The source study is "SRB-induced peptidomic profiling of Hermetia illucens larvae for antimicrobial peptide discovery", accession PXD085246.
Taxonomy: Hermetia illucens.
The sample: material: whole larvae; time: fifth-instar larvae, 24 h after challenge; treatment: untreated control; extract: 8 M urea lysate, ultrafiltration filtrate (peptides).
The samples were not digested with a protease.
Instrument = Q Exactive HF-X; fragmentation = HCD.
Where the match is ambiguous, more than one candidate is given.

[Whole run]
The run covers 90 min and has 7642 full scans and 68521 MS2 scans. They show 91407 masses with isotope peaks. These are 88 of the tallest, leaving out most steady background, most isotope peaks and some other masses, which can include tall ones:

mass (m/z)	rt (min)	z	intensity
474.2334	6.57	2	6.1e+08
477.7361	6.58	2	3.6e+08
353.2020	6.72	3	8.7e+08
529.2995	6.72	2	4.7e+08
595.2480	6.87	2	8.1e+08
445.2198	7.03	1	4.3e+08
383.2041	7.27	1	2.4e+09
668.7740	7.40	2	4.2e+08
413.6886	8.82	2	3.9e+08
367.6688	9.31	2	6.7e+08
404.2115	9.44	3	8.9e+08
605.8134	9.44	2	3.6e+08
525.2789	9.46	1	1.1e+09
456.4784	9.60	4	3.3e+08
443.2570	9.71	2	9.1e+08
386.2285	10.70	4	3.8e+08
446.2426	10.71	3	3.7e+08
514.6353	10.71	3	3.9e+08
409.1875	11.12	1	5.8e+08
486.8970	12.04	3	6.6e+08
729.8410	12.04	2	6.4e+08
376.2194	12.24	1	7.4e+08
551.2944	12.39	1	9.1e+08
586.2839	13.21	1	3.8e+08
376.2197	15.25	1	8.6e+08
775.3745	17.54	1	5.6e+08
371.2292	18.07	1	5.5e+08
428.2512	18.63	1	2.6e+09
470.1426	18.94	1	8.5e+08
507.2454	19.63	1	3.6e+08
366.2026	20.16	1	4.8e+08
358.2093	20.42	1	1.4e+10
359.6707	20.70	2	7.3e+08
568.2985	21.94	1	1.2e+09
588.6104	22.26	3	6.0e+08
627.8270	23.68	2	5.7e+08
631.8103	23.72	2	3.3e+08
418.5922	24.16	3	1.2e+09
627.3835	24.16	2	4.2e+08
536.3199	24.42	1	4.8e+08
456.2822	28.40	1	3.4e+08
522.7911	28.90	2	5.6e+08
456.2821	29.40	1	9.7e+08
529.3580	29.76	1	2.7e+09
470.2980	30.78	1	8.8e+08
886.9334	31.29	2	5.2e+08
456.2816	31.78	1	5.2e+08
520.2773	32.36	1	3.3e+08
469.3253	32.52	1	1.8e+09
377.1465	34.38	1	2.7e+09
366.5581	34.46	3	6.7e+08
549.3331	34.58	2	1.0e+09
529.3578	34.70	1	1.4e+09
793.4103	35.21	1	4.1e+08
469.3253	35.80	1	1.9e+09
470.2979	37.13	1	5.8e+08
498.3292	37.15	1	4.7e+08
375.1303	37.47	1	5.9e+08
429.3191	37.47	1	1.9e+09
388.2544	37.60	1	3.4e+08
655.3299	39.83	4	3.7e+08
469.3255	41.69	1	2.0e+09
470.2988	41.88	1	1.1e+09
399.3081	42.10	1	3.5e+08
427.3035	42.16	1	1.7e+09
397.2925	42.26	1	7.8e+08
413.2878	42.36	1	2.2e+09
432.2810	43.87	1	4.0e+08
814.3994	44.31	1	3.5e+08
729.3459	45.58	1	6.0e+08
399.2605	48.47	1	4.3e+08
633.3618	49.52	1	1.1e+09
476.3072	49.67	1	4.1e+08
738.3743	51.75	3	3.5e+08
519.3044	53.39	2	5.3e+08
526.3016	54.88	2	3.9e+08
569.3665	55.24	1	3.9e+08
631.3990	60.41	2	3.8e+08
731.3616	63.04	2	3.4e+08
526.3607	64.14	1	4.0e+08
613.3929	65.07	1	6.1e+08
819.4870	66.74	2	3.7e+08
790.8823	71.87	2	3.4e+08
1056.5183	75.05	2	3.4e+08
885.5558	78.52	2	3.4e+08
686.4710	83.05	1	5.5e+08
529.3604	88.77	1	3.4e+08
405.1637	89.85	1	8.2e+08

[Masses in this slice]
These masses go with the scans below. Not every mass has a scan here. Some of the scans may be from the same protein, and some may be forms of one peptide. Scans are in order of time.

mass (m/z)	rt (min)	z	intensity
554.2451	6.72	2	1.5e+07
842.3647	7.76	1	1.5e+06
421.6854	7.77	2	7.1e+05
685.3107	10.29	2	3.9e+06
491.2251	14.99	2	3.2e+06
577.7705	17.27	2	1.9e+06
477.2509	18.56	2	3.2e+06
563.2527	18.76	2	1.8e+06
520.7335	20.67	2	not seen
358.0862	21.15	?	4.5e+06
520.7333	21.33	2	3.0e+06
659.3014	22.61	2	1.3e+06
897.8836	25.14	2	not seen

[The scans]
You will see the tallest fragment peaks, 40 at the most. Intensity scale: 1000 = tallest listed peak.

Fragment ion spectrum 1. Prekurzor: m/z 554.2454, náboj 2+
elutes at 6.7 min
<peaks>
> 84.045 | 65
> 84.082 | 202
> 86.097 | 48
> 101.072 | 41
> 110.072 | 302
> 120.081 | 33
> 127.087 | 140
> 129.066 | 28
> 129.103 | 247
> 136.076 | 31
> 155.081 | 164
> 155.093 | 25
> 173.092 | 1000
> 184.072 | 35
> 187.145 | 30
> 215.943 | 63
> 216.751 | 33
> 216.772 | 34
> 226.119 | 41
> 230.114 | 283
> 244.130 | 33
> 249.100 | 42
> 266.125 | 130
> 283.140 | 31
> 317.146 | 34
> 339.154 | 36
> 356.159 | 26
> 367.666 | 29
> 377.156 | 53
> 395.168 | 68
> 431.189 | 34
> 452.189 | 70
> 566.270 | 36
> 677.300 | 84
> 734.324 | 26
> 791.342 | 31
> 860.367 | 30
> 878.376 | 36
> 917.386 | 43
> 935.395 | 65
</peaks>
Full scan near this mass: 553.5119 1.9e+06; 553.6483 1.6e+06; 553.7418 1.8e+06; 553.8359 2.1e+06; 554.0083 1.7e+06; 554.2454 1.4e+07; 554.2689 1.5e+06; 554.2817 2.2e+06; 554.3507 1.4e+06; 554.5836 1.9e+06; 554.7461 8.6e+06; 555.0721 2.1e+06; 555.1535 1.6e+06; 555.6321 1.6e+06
Likeliest peptide: HQEGPQGGSGPG
Match confidence: 99%
From: Larval cuticle protein LCP-30 (HERILL_LOCUS123, A0A7R8YL41)
What each peak is:
<peaks>
> 84.045 | 65 "immonium E-H2O"
> 84.082 | 202 "none"
> 86.097 | 48 "none"
> 101.072 | 41 "immonium Q"
> 110.072 | 302 "immonium H"
> 120.081 | 33 "none"
> 127.087 | 140 "none"
> 129.066 | 28 "none"
> 129.103 | 247 "none"
> 136.076 | 31 "none"
> 155.081 | 164 "y(2)-H2O"
> 155.093 | 25 "none"
> 173.092 | 1000 "y(2)"
> 184.072 | 35 "none"
> 187.145 | 30 "none"
> 215.943 | 63 "none"
> 216.751 | 33 "none"
> 216.772 | 34 "none"
> 226.119 | 41 "int. PQ"
> 230.114 | 283 "y(3)"
> 244.130 | 33 "none"
> 249.100 | 42 "b(2)-NH3"
> 266.125 | 130 "b(2)"
> 283.140 | 31 "int. GPQ"
> 317.146 | 34 "y(4)"
> 339.154 | 36 "b(6)(2+)"
> 356.159 | 26 "y(5)-H2O"
> 367.666 | 29 "b(7)(2+)"
> 377.156 | 53 "b(3)-H2O"
> 395.168 | 68 "b(3)"
> 431.189 | 34 "y(6)"
> 452.189 | 70 "b(4)"
> 566.270 | 36 "none"
> 677.300 | 84 "b(6)"
> 734.324 | 26 "b(7)"
> 791.342 | 31 "b(8)"
> 860.367 | 30 "b(9)-H2O"
> 878.376 | 36 "b(9)"
> 917.386 | 43 "b(10)-H2O"
> 935.395 | 65 "b(10)"
</peaks>

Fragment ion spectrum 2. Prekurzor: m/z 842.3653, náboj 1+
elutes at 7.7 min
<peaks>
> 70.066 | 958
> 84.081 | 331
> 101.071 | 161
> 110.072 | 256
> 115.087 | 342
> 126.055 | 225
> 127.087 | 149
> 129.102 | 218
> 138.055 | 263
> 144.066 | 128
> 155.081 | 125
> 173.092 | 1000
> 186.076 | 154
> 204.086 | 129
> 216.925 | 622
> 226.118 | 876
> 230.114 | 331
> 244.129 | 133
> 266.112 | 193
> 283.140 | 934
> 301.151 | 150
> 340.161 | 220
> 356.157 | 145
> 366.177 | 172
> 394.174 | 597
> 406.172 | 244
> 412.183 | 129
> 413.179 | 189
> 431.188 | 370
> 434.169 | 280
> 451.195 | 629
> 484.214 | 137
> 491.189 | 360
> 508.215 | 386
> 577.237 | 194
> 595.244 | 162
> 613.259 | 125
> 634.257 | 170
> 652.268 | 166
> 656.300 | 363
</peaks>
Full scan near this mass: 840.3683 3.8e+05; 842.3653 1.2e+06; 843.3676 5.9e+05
Relative to scan 1, the neutral mass is about 265.12 Da lighter. The peaks in common include that scan's y(2), y(3) and y(6). Moved by the same mass: that scan's b(6) to 412.183 (b(4) here), b(9) to 613.259 (b(7) here).
Likeliest peptide: EGPQGGSGPG
Match confidence: 90%
From: Larval cuticle protein LCP-30 (HERILL_LOCUS123, A0A7R8YL41)
What each peak is:
<peaks>
> 70.066 | 958 "immonium P"
> 84.081 | 331 "none"
> 101.071 | 161 "immonium Q"
> 110.072 | 256 "none"
> 115.087 | 342 "none"
> 126.055 | 225 "none"
> 127.087 | 149 "none"
> 129.102 | 218 "none"
> 138.055 | 263 "none"
> 144.066 | 128 "none"
> 155.081 | 125 "y(2)-H2O"
> 173.092 | 1000 "y(2)"
> 186.076 | 154 "none"
> 204.086 | 129 "none"
> 216.925 | 622 "none"
> 226.118 | 876 "none"
> 230.114 | 331 "y(3)"
> 244.129 | 133 "none"
> 266.112 | 193 "none"
> 283.140 | 934 "int. GPQ"
> 301.151 | 150 "none"
> 340.161 | 220 "int. GPQG"
> 356.157 | 145 "y(5)-H2O"
> 366.177 | 172 "none"
> 394.174 | 597 "none"
> 406.172 | 244 "none"
> 412.183 | 129 "b(4)"
> 413.179 | 189 "y(6)-H2O"
> 431.188 | 370 "y(6)"
> 434.169 | 280 "none"
> 451.195 | 629 "b(5)-H2O"
> 484.214 | 137 "int. PQGGSG"
> 491.189 | 360 "none"
> 508.215 | 386 "b(6)-H2O"
> 577.237 | 194 "none"
> 595.244 | 162 "b(7)-H2O"
> 613.259 | 125 "b(7)"
> 634.257 | 170 "none"
> 652.268 | 166 "b(8)-H2O"
> 656.300 | 363 "y(8)"
</peaks>

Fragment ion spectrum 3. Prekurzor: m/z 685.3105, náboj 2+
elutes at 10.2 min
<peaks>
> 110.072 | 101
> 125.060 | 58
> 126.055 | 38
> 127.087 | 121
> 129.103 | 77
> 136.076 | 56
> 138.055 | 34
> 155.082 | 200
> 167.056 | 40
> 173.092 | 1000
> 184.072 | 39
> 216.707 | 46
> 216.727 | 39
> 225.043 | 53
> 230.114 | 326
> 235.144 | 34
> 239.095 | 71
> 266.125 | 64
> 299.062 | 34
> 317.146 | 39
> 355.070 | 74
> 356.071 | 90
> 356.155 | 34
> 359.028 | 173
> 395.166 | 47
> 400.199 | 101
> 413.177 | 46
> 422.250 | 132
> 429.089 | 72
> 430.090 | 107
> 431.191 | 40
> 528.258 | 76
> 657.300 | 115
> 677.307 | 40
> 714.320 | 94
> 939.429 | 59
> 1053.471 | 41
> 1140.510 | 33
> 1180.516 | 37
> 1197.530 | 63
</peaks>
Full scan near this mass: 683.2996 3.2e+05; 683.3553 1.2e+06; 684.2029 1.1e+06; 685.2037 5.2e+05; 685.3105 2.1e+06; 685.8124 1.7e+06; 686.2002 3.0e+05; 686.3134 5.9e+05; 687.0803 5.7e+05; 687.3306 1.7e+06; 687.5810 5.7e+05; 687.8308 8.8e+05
Compared with scan 1, the neutral mass is about 262.13 Da heavier. The peaks in common include scan 1's y(2), y(3), y(4) and y(6). Moved by the same mass: that scan's b(2) to 528.258 (b(4) here), b(3) to 657.300 (b(5) here), b(4) to 714.320 (b(6) here), b(6) to 939.429 (b(8) here), b(8) to 1053.471 (b(10) here).
Likeliest peptide: YVHQEGPQGGSGPG
Match confidence: 99%
From: Larval cuticle protein LCP-30 (HERILL_LOCUS123, A0A7R8YL41)
What each peak is:
<peaks>
> 110.072 | 101 "immonium H"
> 125.060 | 58 "none"
> 126.055 | 38 "none"
> 127.087 | 121 "none"
> 129.103 | 77 "none"
> 136.076 | 56 "immonium Y"
> 138.055 | 34 "none"
> 155.082 | 200 "y(2)-H2O"
> 167.056 | 40 "none"
> 173.092 | 1000 "y(2)"
> 184.072 | 39 "none"
> 216.707 | 46 "none"
> 216.727 | 39 "none"
> 225.043 | 53 "none"
> 230.114 | 326 "y(3)"
> 235.144 | 34 "a(2)"
> 239.095 | 71 "none"
> 266.125 | 64 "int. HQ"
> 299.062 | 34 "none"
> 317.146 | 39 "y(4)"
> 355.070 | 74 "none"
> 356.071 | 90 "none"
> 356.155 | 34 "y(5)-H2O"
> 359.028 | 173 "none"
> 395.166 | 47 "int. HQE"
> 400.199 | 101 "b(3)"
> 413.177 | 46 "y(6)-H2O"
> 422.250 | 132 "none"
> 429.089 | 72 "none"
> 430.090 | 107 "none"
> 431.191 | 40 "y(6)"
> 528.258 | 76 "b(4)"
> 657.300 | 115 "b(5)"
> 677.307 | 40 "none"
> 714.320 | 94 "b(6)"
> 939.429 | 59 "b(8)"
> 1053.471 | 41 "b(10)"
> 1140.510 | 33 "b(11)"
> 1180.516 | 37 "b(12)-NH3"
> 1197.530 | 63 "b(12)"
</peaks>

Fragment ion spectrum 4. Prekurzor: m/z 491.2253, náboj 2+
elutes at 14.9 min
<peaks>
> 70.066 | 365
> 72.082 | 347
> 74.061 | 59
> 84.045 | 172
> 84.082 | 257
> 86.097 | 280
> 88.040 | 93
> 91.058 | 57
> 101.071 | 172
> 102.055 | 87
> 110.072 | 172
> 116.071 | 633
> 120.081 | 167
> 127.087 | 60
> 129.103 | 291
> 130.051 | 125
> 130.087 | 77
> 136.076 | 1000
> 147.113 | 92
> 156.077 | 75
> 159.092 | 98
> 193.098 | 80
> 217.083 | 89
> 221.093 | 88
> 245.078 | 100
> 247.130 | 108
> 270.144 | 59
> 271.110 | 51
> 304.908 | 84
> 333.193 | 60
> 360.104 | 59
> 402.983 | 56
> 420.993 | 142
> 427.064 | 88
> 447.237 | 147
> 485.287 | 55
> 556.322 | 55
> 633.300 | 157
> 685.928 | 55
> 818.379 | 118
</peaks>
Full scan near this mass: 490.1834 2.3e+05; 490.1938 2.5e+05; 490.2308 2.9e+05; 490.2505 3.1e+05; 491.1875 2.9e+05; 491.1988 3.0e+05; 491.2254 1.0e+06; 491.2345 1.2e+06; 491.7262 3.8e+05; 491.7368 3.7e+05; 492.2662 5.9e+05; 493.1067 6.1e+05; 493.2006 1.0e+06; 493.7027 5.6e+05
Likeliest peptide: YGQGEGGWK
Match confidence: 98%
From: Larval cuticle protein LCP-30 (HERILL_LOCUS123, A0A7R8YL41)
What each peak is:
<peaks>
> 70.066 | 365 "none"
> 72.082 | 347 "none"
> 74.061 | 59 "none"
> 84.045 | 172 "immonium E-H2O"
> 84.082 | 257 "immonium K-NH3"
> 86.097 | 280 "none"
> 88.040 | 93 "none"
> 91.058 | 57 "none"
> 101.071 | 172 "immonium Q"
> 102.055 | 87 "immonium E"
> 110.072 | 172 "none"
> 116.071 | 633 "none"
> 120.081 | 167 "none"
> 127.087 | 60 "none"
> 129.103 | 291 "y(1)-H2O"
> 130.051 | 125 "none"
> 130.087 | 77 "y(1)-NH3"
> 136.076 | 1000 "immonium Y"
> 147.113 | 92 "y(1)"
> 156.077 | 75 "none"
> 159.092 | 98 "immonium W"
> 193.098 | 80 "a(2)"
> 217.083 | 89 "none"
> 221.093 | 88 "b(2)"
> 245.078 | 100 "none"
> 247.130 | 108 "none"
> 270.144 | 59 "none"
> 271.110 | 51 "none"
> 304.908 | 84 "none"
> 333.193 | 60 "y(2)"
> 360.104 | 59 "none"
> 402.983 | 56 "none"
> 420.993 | 142 "none"
> 427.064 | 88 "none"
> 447.237 | 147 "y(4)"
> 485.287 | 55 "none"
> 556.322 | 55 "none"
> 633.300 | 157 "y(6)"
> 685.928 | 55 "none"
> 818.379 | 118 "y(8)"
</peaks>

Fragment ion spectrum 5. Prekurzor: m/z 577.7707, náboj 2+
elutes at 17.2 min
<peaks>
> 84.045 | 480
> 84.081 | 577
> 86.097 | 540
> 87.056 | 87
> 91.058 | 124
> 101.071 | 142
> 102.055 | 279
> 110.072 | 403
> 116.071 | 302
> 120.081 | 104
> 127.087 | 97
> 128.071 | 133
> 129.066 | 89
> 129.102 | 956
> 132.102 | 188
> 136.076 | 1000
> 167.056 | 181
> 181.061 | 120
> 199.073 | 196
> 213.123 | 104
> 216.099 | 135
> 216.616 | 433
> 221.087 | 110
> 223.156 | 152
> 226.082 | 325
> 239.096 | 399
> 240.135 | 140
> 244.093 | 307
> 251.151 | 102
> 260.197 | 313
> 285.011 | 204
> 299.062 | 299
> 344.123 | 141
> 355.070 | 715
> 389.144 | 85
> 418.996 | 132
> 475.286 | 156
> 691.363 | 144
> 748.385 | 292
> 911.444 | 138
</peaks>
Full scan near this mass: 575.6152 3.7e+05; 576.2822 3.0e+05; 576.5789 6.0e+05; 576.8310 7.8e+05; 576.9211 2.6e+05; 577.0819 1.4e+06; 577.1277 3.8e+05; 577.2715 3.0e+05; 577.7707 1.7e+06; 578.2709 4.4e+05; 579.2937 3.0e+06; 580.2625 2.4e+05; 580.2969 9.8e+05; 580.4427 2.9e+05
Likeliest peptide: ENYGSESQKL
Match confidence: 99%
From: Larval cuticle protein LCP-30 (HERILL_LOCUS123, A0A7R8YL41)
What each peak is:
<peaks>
> 84.045 | 480 "immonium E-H2O"
> 84.081 | 577 "immonium K-NH3"
> 86.097 | 540 "immonium L/I"
> 87.056 | 87 "immonium N"
> 91.058 | 124 "none"
> 101.071 | 142 "immonium Q"
> 102.055 | 279 "a(1)"
> 110.072 | 403 "none"
> 116.071 | 302 "none"
> 120.081 | 104 "none"
> 127.087 | 97 "none"
> 128.071 | 133 "none"
> 129.066 | 89 "none"
> 129.102 | 956 "none"
> 132.102 | 188 "y(1)"
> 136.076 | 1000 "immonium Y"
> 167.056 | 181 "none"
> 181.061 | 120 "none"
> 199.073 | 196 "none"
> 213.123 | 104 "none"
> 216.099 | 135 "a(2)"
> 216.616 | 433 "none"
> 221.087 | 110 "none"
> 223.156 | 152 "none"
> 226.082 | 325 "b(2)-H2O"
> 239.096 | 399 "none"
> 240.135 | 140 "none"
> 244.093 | 307 "b(2)"
> 251.151 | 102 "none"
> 260.197 | 313 "y(2)"
> 285.011 | 204 "none"
> 299.062 | 299 "none"
> 344.123 | 141 "none"
> 355.070 | 715 "none"
> 389.144 | 85 "b(3)-H2O"
> 418.996 | 132 "none"
> 475.286 | 156 "y(4)"
> 691.363 | 144 "y(6)"
> 748.385 | 292 "y(7)"
> 911.444 | 138 "y(8)"
</peaks>

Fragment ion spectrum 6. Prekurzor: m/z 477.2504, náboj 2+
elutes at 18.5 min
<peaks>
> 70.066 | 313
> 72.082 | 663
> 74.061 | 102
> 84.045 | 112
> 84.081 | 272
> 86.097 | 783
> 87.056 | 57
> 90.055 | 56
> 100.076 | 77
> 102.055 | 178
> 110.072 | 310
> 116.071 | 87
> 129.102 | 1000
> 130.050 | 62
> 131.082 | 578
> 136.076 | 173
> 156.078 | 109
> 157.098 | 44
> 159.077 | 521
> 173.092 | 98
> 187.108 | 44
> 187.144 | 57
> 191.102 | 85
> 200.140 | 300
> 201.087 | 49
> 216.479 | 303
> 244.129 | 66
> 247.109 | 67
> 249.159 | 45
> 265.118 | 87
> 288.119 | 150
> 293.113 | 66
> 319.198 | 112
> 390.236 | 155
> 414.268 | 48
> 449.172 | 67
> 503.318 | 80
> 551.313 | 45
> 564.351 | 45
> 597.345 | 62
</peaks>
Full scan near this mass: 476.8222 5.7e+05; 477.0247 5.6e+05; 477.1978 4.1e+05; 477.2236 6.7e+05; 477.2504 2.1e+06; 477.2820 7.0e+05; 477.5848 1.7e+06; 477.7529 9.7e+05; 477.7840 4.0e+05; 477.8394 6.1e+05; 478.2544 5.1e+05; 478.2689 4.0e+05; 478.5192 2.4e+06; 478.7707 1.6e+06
Likeliest peptide: SAEYLAKTA
Match confidence: 99%
From: Larval cuticle protein LCP-30 (HERILL_LOCUS123, A0A7R8YL41)
What each peak is:
<peaks>
> 70.066 | 313 "none"
> 72.082 | 663 "none"
> 74.061 | 102 "immonium T"
> 84.045 | 112 "immonium E-H2O"
> 84.081 | 272 "immonium K-NH3"
> 86.097 | 783 "immonium L/I"
> 87.056 | 57 "none"
> 90.055 | 56 "y(1)"
> 100.076 | 77 "none"
> 102.055 | 178 "immonium E"
> 110.072 | 310 "none"
> 116.071 | 87 "none"
> 129.102 | 1000 "none"
> 130.050 | 62 "none"
> 131.082 | 578 "a(2)"
> 136.076 | 173 "immonium Y"
> 156.078 | 109 "none"
> 157.098 | 44 "none"
> 159.077 | 521 "b(2)"
> 173.092 | 98 "y(2)-H2O"
> 187.108 | 44 "y(4)-NH3(2+)"
> 187.144 | 57 "none"
> 191.102 | 85 "y(2)"
> 200.140 | 300 "none"
> 201.087 | 49 "none"
> 216.479 | 303 "none"
> 244.129 | 66 "none"
> 247.109 | 67 "none"
> 249.159 | 45 "none"
> 265.118 | 87 "none"
> 288.119 | 150 "b(3)"
> 293.113 | 66 "none"
> 319.198 | 112 "y(3)"
> 390.236 | 155 "y(4)"
> 414.268 | 48 "int. LAKT"
> 449.172 | 67 "none"
> 503.318 | 80 "y(5)"
> 551.313 | 45 "none"
> 564.351 | 45 "none"
> 597.345 | 62 "none"
</peaks>

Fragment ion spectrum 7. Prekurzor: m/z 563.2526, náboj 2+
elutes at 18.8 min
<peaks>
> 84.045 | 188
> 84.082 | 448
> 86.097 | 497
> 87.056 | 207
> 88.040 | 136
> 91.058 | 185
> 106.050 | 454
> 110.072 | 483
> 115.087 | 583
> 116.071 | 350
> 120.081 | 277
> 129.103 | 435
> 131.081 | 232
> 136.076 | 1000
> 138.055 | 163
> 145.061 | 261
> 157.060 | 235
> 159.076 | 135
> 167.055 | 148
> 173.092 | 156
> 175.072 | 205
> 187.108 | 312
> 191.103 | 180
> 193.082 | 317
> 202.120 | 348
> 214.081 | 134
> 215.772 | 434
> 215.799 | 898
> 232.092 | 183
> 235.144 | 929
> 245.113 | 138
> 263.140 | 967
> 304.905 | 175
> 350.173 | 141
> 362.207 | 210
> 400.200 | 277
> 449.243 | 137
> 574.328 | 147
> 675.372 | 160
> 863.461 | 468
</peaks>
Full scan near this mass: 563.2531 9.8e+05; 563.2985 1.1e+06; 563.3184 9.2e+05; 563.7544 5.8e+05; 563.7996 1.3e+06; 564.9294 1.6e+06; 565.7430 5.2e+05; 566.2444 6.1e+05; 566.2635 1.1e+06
Likeliest peptide: YVHAGGFGSGSS
Match confidence: 65%
From: Larval cuticle protein LCP-30 (HERILL_LOCUS123, A0A7R8YL41), if the peptide is right
What each peak is:
<peaks>
> 84.045 | 188 "none"
> 84.082 | 448 "none"
> 86.097 | 497 "none"
> 87.056 | 207 "none"
> 88.040 | 136 "y(1)-H2O"
> 91.058 | 185 "none"
> 106.050 | 454 "y(1)"
> 110.072 | 483 "immonium H"
> 115.087 | 583 "none"
> 116.071 | 350 "none"
> 120.081 | 277 "immonium F"
> 129.103 | 435 "none"
> 131.081 | 232 "none"
> 136.076 | 1000 "immonium Y"
> 138.055 | 163 "none"
> 145.061 | 261 "none"
> 157.060 | 235 "none"
> 159.076 | 135 "none"
> 167.055 | 148 "none"
> 173.092 | 156 "none"
> 175.072 | 205 "y(2)-H2O"
> 187.108 | 312 "none"
> 191.103 | 180 "none"
> 193.082 | 317 "y(2)"
> 202.120 | 348 "none"
> 214.081 | 134 "none"
> 215.772 | 434 "none"
> 215.799 | 898 "none"
> 232.092 | 183 "y(3)-H2O"
> 235.144 | 929 "a(2)"
> 245.113 | 138 "none"
> 263.140 | 967 "b(2)"
> 304.905 | 175 "none"
> 350.173 | 141 "none"
> 362.207 | 210 "none"
> 400.200 | 277 "b(3)"
> 449.243 | 137 "none"
> 574.328 | 147 "none"
> 675.372 | 160 "none"
> 863.461 | 468 "none"
</peaks>

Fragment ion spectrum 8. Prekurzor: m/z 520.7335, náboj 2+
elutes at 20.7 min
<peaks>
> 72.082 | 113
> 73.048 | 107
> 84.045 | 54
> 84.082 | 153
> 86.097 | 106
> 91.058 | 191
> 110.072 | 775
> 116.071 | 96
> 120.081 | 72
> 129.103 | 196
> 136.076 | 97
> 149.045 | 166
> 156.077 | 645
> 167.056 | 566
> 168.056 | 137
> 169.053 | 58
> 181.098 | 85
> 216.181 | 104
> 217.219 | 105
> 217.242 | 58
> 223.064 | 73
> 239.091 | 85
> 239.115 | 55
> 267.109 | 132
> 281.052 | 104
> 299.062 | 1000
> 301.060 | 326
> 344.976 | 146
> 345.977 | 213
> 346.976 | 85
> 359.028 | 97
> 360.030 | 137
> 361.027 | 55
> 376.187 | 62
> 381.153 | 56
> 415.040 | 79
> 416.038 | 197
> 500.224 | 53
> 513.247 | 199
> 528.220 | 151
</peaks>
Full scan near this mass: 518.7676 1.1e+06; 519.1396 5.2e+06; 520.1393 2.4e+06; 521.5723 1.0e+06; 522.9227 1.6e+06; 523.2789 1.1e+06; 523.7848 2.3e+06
Likeliest peptide: HENFPPYH
Match confidence: 95%
From: Larval cuticle protein LCP-30 (HERILL_LOCUS123, A0A7R8YL41)
What each peak is:
<peaks>
> 72.082 | 113 "none"
> 73.048 | 107 "none"
> 84.045 | 54 "immonium E-H2O"
> 84.082 | 153 "none"
> 86.097 | 106 "none"
> 91.058 | 191 "none"
> 110.072 | 775 "immonium H"
> 116.071 | 96 "none"
> 120.081 | 72 "immonium F"
> 129.103 | 196 "none"
> 136.076 | 97 "immonium Y"
> 149.045 | 166 "none"
> 156.077 | 645 "y(1)"
> 167.056 | 566 "none"
> 168.056 | 137 "none"
> 169.053 | 58 "none"
> 181.098 | 85 "none"
> 216.181 | 104 "none"
> 217.219 | 105 "none"
> 217.242 | 58 "none"
> 223.064 | 73 "none"
> 239.091 | 85 "none"
> 239.115 | 55 "a(2)"
> 267.109 | 132 "b(2)"
> 281.052 | 104 "none"
> 299.062 | 1000 "none"
> 301.060 | 326 "none"
> 344.976 | 146 "none"
> 345.977 | 213 "none"
> 346.976 | 85 "none"
> 359.028 | 97 "none"
> 360.030 | 137 "none"
> 361.027 | 55 "none"
> 376.187 | 62 "none"
> 381.153 | 56 "b(3)"
> 415.040 | 79 "none"
> 416.038 | 197 "none"
> 500.224 | 53 "a(4)"
> 513.247 | 199 "y(4)"
> 528.220 | 151 "b(4)"
</peaks>

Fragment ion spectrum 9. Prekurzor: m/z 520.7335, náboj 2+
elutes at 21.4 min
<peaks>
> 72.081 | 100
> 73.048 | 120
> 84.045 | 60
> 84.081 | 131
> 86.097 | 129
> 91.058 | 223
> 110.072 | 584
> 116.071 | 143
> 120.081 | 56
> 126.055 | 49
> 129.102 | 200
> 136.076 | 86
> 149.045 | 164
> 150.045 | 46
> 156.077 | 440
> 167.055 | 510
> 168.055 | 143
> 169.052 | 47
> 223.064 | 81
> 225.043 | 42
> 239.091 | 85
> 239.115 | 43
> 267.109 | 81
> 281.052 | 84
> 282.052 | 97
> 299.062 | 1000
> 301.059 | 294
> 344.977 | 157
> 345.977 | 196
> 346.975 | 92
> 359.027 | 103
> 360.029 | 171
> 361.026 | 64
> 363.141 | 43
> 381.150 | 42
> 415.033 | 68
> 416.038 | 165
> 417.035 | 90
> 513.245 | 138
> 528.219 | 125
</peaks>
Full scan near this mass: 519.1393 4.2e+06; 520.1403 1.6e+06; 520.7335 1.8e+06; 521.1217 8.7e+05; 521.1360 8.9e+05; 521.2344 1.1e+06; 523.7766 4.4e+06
The same precursor as scan 8. Shared peaks include scan 8's b(2), b(3), b(4), y(1) and y(4).
Likeliest peptide: HENFPPYH
Match confidence: 95%
From: Larval cuticle protein LCP-30 (HERILL_LOCUS123, A0A7R8YL41)
What each peak is:
<peaks>
> 72.081 | 100 "none"
> 73.048 | 120 "none"
> 84.045 | 60 "immonium E-H2O"
> 84.081 | 131 "none"
> 86.097 | 129 "none"
> 91.058 | 223 "none"
> 110.072 | 584 "immonium H"
> 116.071 | 143 "none"
> 120.081 | 56 "immonium F"
> 126.055 | 49 "none"
> 129.102 | 200 "none"
> 136.076 | 86 "immonium Y"
> 149.045 | 164 "none"
> 150.045 | 46 "none"
> 156.077 | 440 "y(1)"
> 167.055 | 510 "none"
> 168.055 | 143 "none"
> 169.052 | 47 "none"
> 223.064 | 81 "none"
> 225.043 | 42 "none"
> 239.091 | 85 "none"
> 239.115 | 43 "a(2)"
> 267.109 | 81 "b(2)"
> 281.052 | 84 "none"
> 282.052 | 97 "none"
> 299.062 | 1000 "none"
> 301.059 | 294 "none"
> 344.977 | 157 "none"
> 345.977 | 196 "none"
> 346.975 | 92 "none"
> 359.027 | 103 "none"
> 360.029 | 171 "none"
> 361.026 | 64 "none"
> 363.141 | 43 "b(3)-H2O"
> 381.150 | 42 "b(3)"
> 415.033 | 68 "none"
> 416.038 | 165 "none"
> 417.035 | 90 "none"
> 513.245 | 138 "y(4)"
> 528.219 | 125 "b(4)"
</peaks>

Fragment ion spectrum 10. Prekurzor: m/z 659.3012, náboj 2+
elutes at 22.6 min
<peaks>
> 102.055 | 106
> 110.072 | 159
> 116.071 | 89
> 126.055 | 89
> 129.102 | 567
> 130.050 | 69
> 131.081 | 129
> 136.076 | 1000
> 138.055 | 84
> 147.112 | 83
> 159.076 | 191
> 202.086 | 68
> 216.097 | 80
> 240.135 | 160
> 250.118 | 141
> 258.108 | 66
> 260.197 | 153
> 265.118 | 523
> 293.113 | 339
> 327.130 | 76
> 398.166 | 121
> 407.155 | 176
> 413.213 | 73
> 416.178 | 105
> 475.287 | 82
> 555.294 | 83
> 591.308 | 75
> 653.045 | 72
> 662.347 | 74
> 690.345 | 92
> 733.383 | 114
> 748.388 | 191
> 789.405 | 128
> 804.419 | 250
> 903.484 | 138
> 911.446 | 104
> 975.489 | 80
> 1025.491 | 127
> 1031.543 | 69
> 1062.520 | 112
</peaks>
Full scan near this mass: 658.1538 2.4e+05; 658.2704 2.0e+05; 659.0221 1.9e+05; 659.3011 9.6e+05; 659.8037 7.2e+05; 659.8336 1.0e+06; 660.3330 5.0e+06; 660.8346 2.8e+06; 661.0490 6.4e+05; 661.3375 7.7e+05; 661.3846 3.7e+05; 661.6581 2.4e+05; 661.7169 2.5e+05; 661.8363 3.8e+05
Compared with scan 5, this peptide measures about 163.06 Da heavier. Shared peaks include that scan's y(2), y(4), y(7) and y(8). Shifted by that mass: that scan's b(2) to 407.155 (b(3) here).
Likeliest peptide: YENYGSESQKL
Match confidence: 99%
From: Larval cuticle protein LCP-30 (HERILL_LOCUS123, A0A7R8YL41)
What each peak is:
<peaks>
> 102.055 | 106 "immonium E"
> 110.072 | 159 "none"
> 116.071 | 89 "none"
> 126.055 | 89 "none"
> 129.102 | 567 "none"
> 130.050 | 69 "none"
> 131.081 | 129 "none"
> 136.076 | 1000 "immonium Y"
> 138.055 | 84 "none"
> 147.112 | 83 "none"
> 159.076 | 191 "none"
> 202.086 | 68 "none"
> 216.097 | 80 "int. SQ"
> 240.135 | 160 "none"
> 250.118 | 141 "none"
> 258.108 | 66 "none"
> 260.197 | 153 "y(2)"
> 265.118 | 523 "a(2)"
> 293.113 | 339 "b(2)"
> 327.130 | 76 "none"
> 398.166 | 121 "none"
> 407.155 | 176 "b(3)"
> 413.213 | 73 "none"
> 416.178 | 105 "none"
> 475.287 | 82 "y(4)"
> 555.294 | 83 "none"
> 591.308 | 75 "none"
> 653.045 | 72 "none"
> 662.347 | 74 "none"
> 690.345 | 92 "none"
> 733.383 | 114 "none"
> 748.388 | 191 "y(7)"
> 789.405 | 128 "none"
> 804.419 | 250 "none"
> 903.484 | 138 "none"
> 911.446 | 104 "y(8)"
> 975.489 | 80 "none"
> 1025.491 | 127 "y(9)"
> 1031.543 | 69 "none"
> 1062.520 | 112 "none"
</peaks>

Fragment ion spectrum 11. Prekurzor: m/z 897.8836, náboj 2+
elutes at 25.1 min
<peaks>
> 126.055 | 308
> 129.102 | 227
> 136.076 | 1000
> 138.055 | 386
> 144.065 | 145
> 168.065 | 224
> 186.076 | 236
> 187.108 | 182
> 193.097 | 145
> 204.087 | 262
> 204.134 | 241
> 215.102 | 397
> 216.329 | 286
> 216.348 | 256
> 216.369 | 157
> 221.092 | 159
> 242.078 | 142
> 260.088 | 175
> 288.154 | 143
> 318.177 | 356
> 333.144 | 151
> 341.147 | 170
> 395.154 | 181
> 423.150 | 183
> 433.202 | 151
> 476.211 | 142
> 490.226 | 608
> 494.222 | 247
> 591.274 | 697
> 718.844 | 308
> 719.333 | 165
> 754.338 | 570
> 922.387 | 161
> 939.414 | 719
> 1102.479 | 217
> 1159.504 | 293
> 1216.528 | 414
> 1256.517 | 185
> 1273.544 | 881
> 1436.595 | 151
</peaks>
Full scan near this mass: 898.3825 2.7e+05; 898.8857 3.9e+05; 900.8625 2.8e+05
Likeliest peptide: VDSGYGGGYGQYTGDNGK
Match confidence: 99%
From: Larval cuticle protein LCP-30 (HERILL_LOCUS123, A0A7R8YL41)
What each peak is:
<peaks>
> 126.055 | 308 "none"
> 129.102 | 227 "y(1)-H2O"
> 136.076 | 1000 "immonium Y"
> 138.055 | 386 "none"
> 144.065 | 145 "none"
> 168.065 | 224 "none"
> 186.076 | 236 "none"
> 187.108 | 182 "a(2)"
> 193.097 | 145 "int. GY-CO"
> 204.087 | 262 "none"
> 204.134 | 241 "y(2)"
> 215.102 | 397 "b(2)"
> 216.329 | 286 "none"
> 216.348 | 256 "none"
> 216.369 | 157 "none"
> 221.092 | 159 "int. GY"
> 242.078 | 142 "int. DSG-H2O"
> 260.088 | 175 "int. DSG"
> 288.154 | 143 "none"
> 318.177 | 356 "y(3)"
> 333.144 | 151 "none"
> 341.147 | 170 "b(4)-H2O"
> 395.154 | 181 "none"
> 423.150 | 183 "int. DSGY"
> 433.202 | 151 "y(4)"
> 476.211 | 142 "none"
> 490.226 | 608 "y(5)"
> 494.222 | 247 "none"
> 591.274 | 697 "y(6)"
> 718.844 | 308 "none"
> 719.333 | 165 "none"
> 754.338 | 570 "y(7)"
> 922.387 | 161 "y(9)-NH3"
> 939.414 | 719 "y(9)"
> 1102.479 | 217 "y(10)"
> 1159.504 | 293 "y(11)"
> 1216.528 | 414 "y(12)"
> 1256.517 | 185 "y(13)-NH3"
> 1273.544 | 881 "y(13)"
> 1436.595 | 151 "y(14)"
</peaks>

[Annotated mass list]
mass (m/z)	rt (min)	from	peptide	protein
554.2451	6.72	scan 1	HQEGPQGGSGPG	Larval cuticle protein LCP-30 (A0A7R8YL41)
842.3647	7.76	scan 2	EGPQGGSGPG	Larval cuticle protein LCP-30 (A0A7R8YL41)
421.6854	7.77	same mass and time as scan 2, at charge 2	EGPQGGSGPG	Larval cuticle protein LCP-30 (A0A7R8YL41)
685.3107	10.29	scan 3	YVHQEGPQGGSGPG	Larval cuticle protein LCP-30 (A0A7R8YL41)
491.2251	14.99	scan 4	YGQGEGGWK	Larval cuticle protein LCP-30 (A0A7R8YL41)
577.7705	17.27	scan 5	ENYGSESQKL	Larval cuticle protein LCP-30 (A0A7R8YL41)
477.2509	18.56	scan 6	SAEYLAKTA	Larval cuticle protein LCP-30 (A0A7R8YL41)
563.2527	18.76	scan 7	YVHAGGFGSGSS (uncertain)	Larval cuticle protein LCP-30 (A0A7R8YL41), if the peptide is right
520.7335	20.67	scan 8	HENFPPYH	Larval cuticle protein LCP-30 (A0A7R8YL41)
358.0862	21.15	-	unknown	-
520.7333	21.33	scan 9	HENFPPYH	Larval cuticle protein LCP-30 (A0A7R8YL41)
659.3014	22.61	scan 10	YENYGSESQKL	Larval cuticle protein LCP-30 (A0A7R8YL41)
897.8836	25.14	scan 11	VDSGYGGGYGQYTGDNGK	Larval cuticle protein LCP-30 (A0A7R8YL41)

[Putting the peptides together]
- Scans 1, 2, 3, 4, 5, 6, 8, 9, 10 and 11: 9 peptides of Larval cuticle protein LCP-30 (HERILL_LOCUS123, A0A7R8YL41). These scans cover residues 81-98, 106-119, 143-151, 157-164, 181-191 and 232-240 of its 240 residues. Scan 7 may belong here too.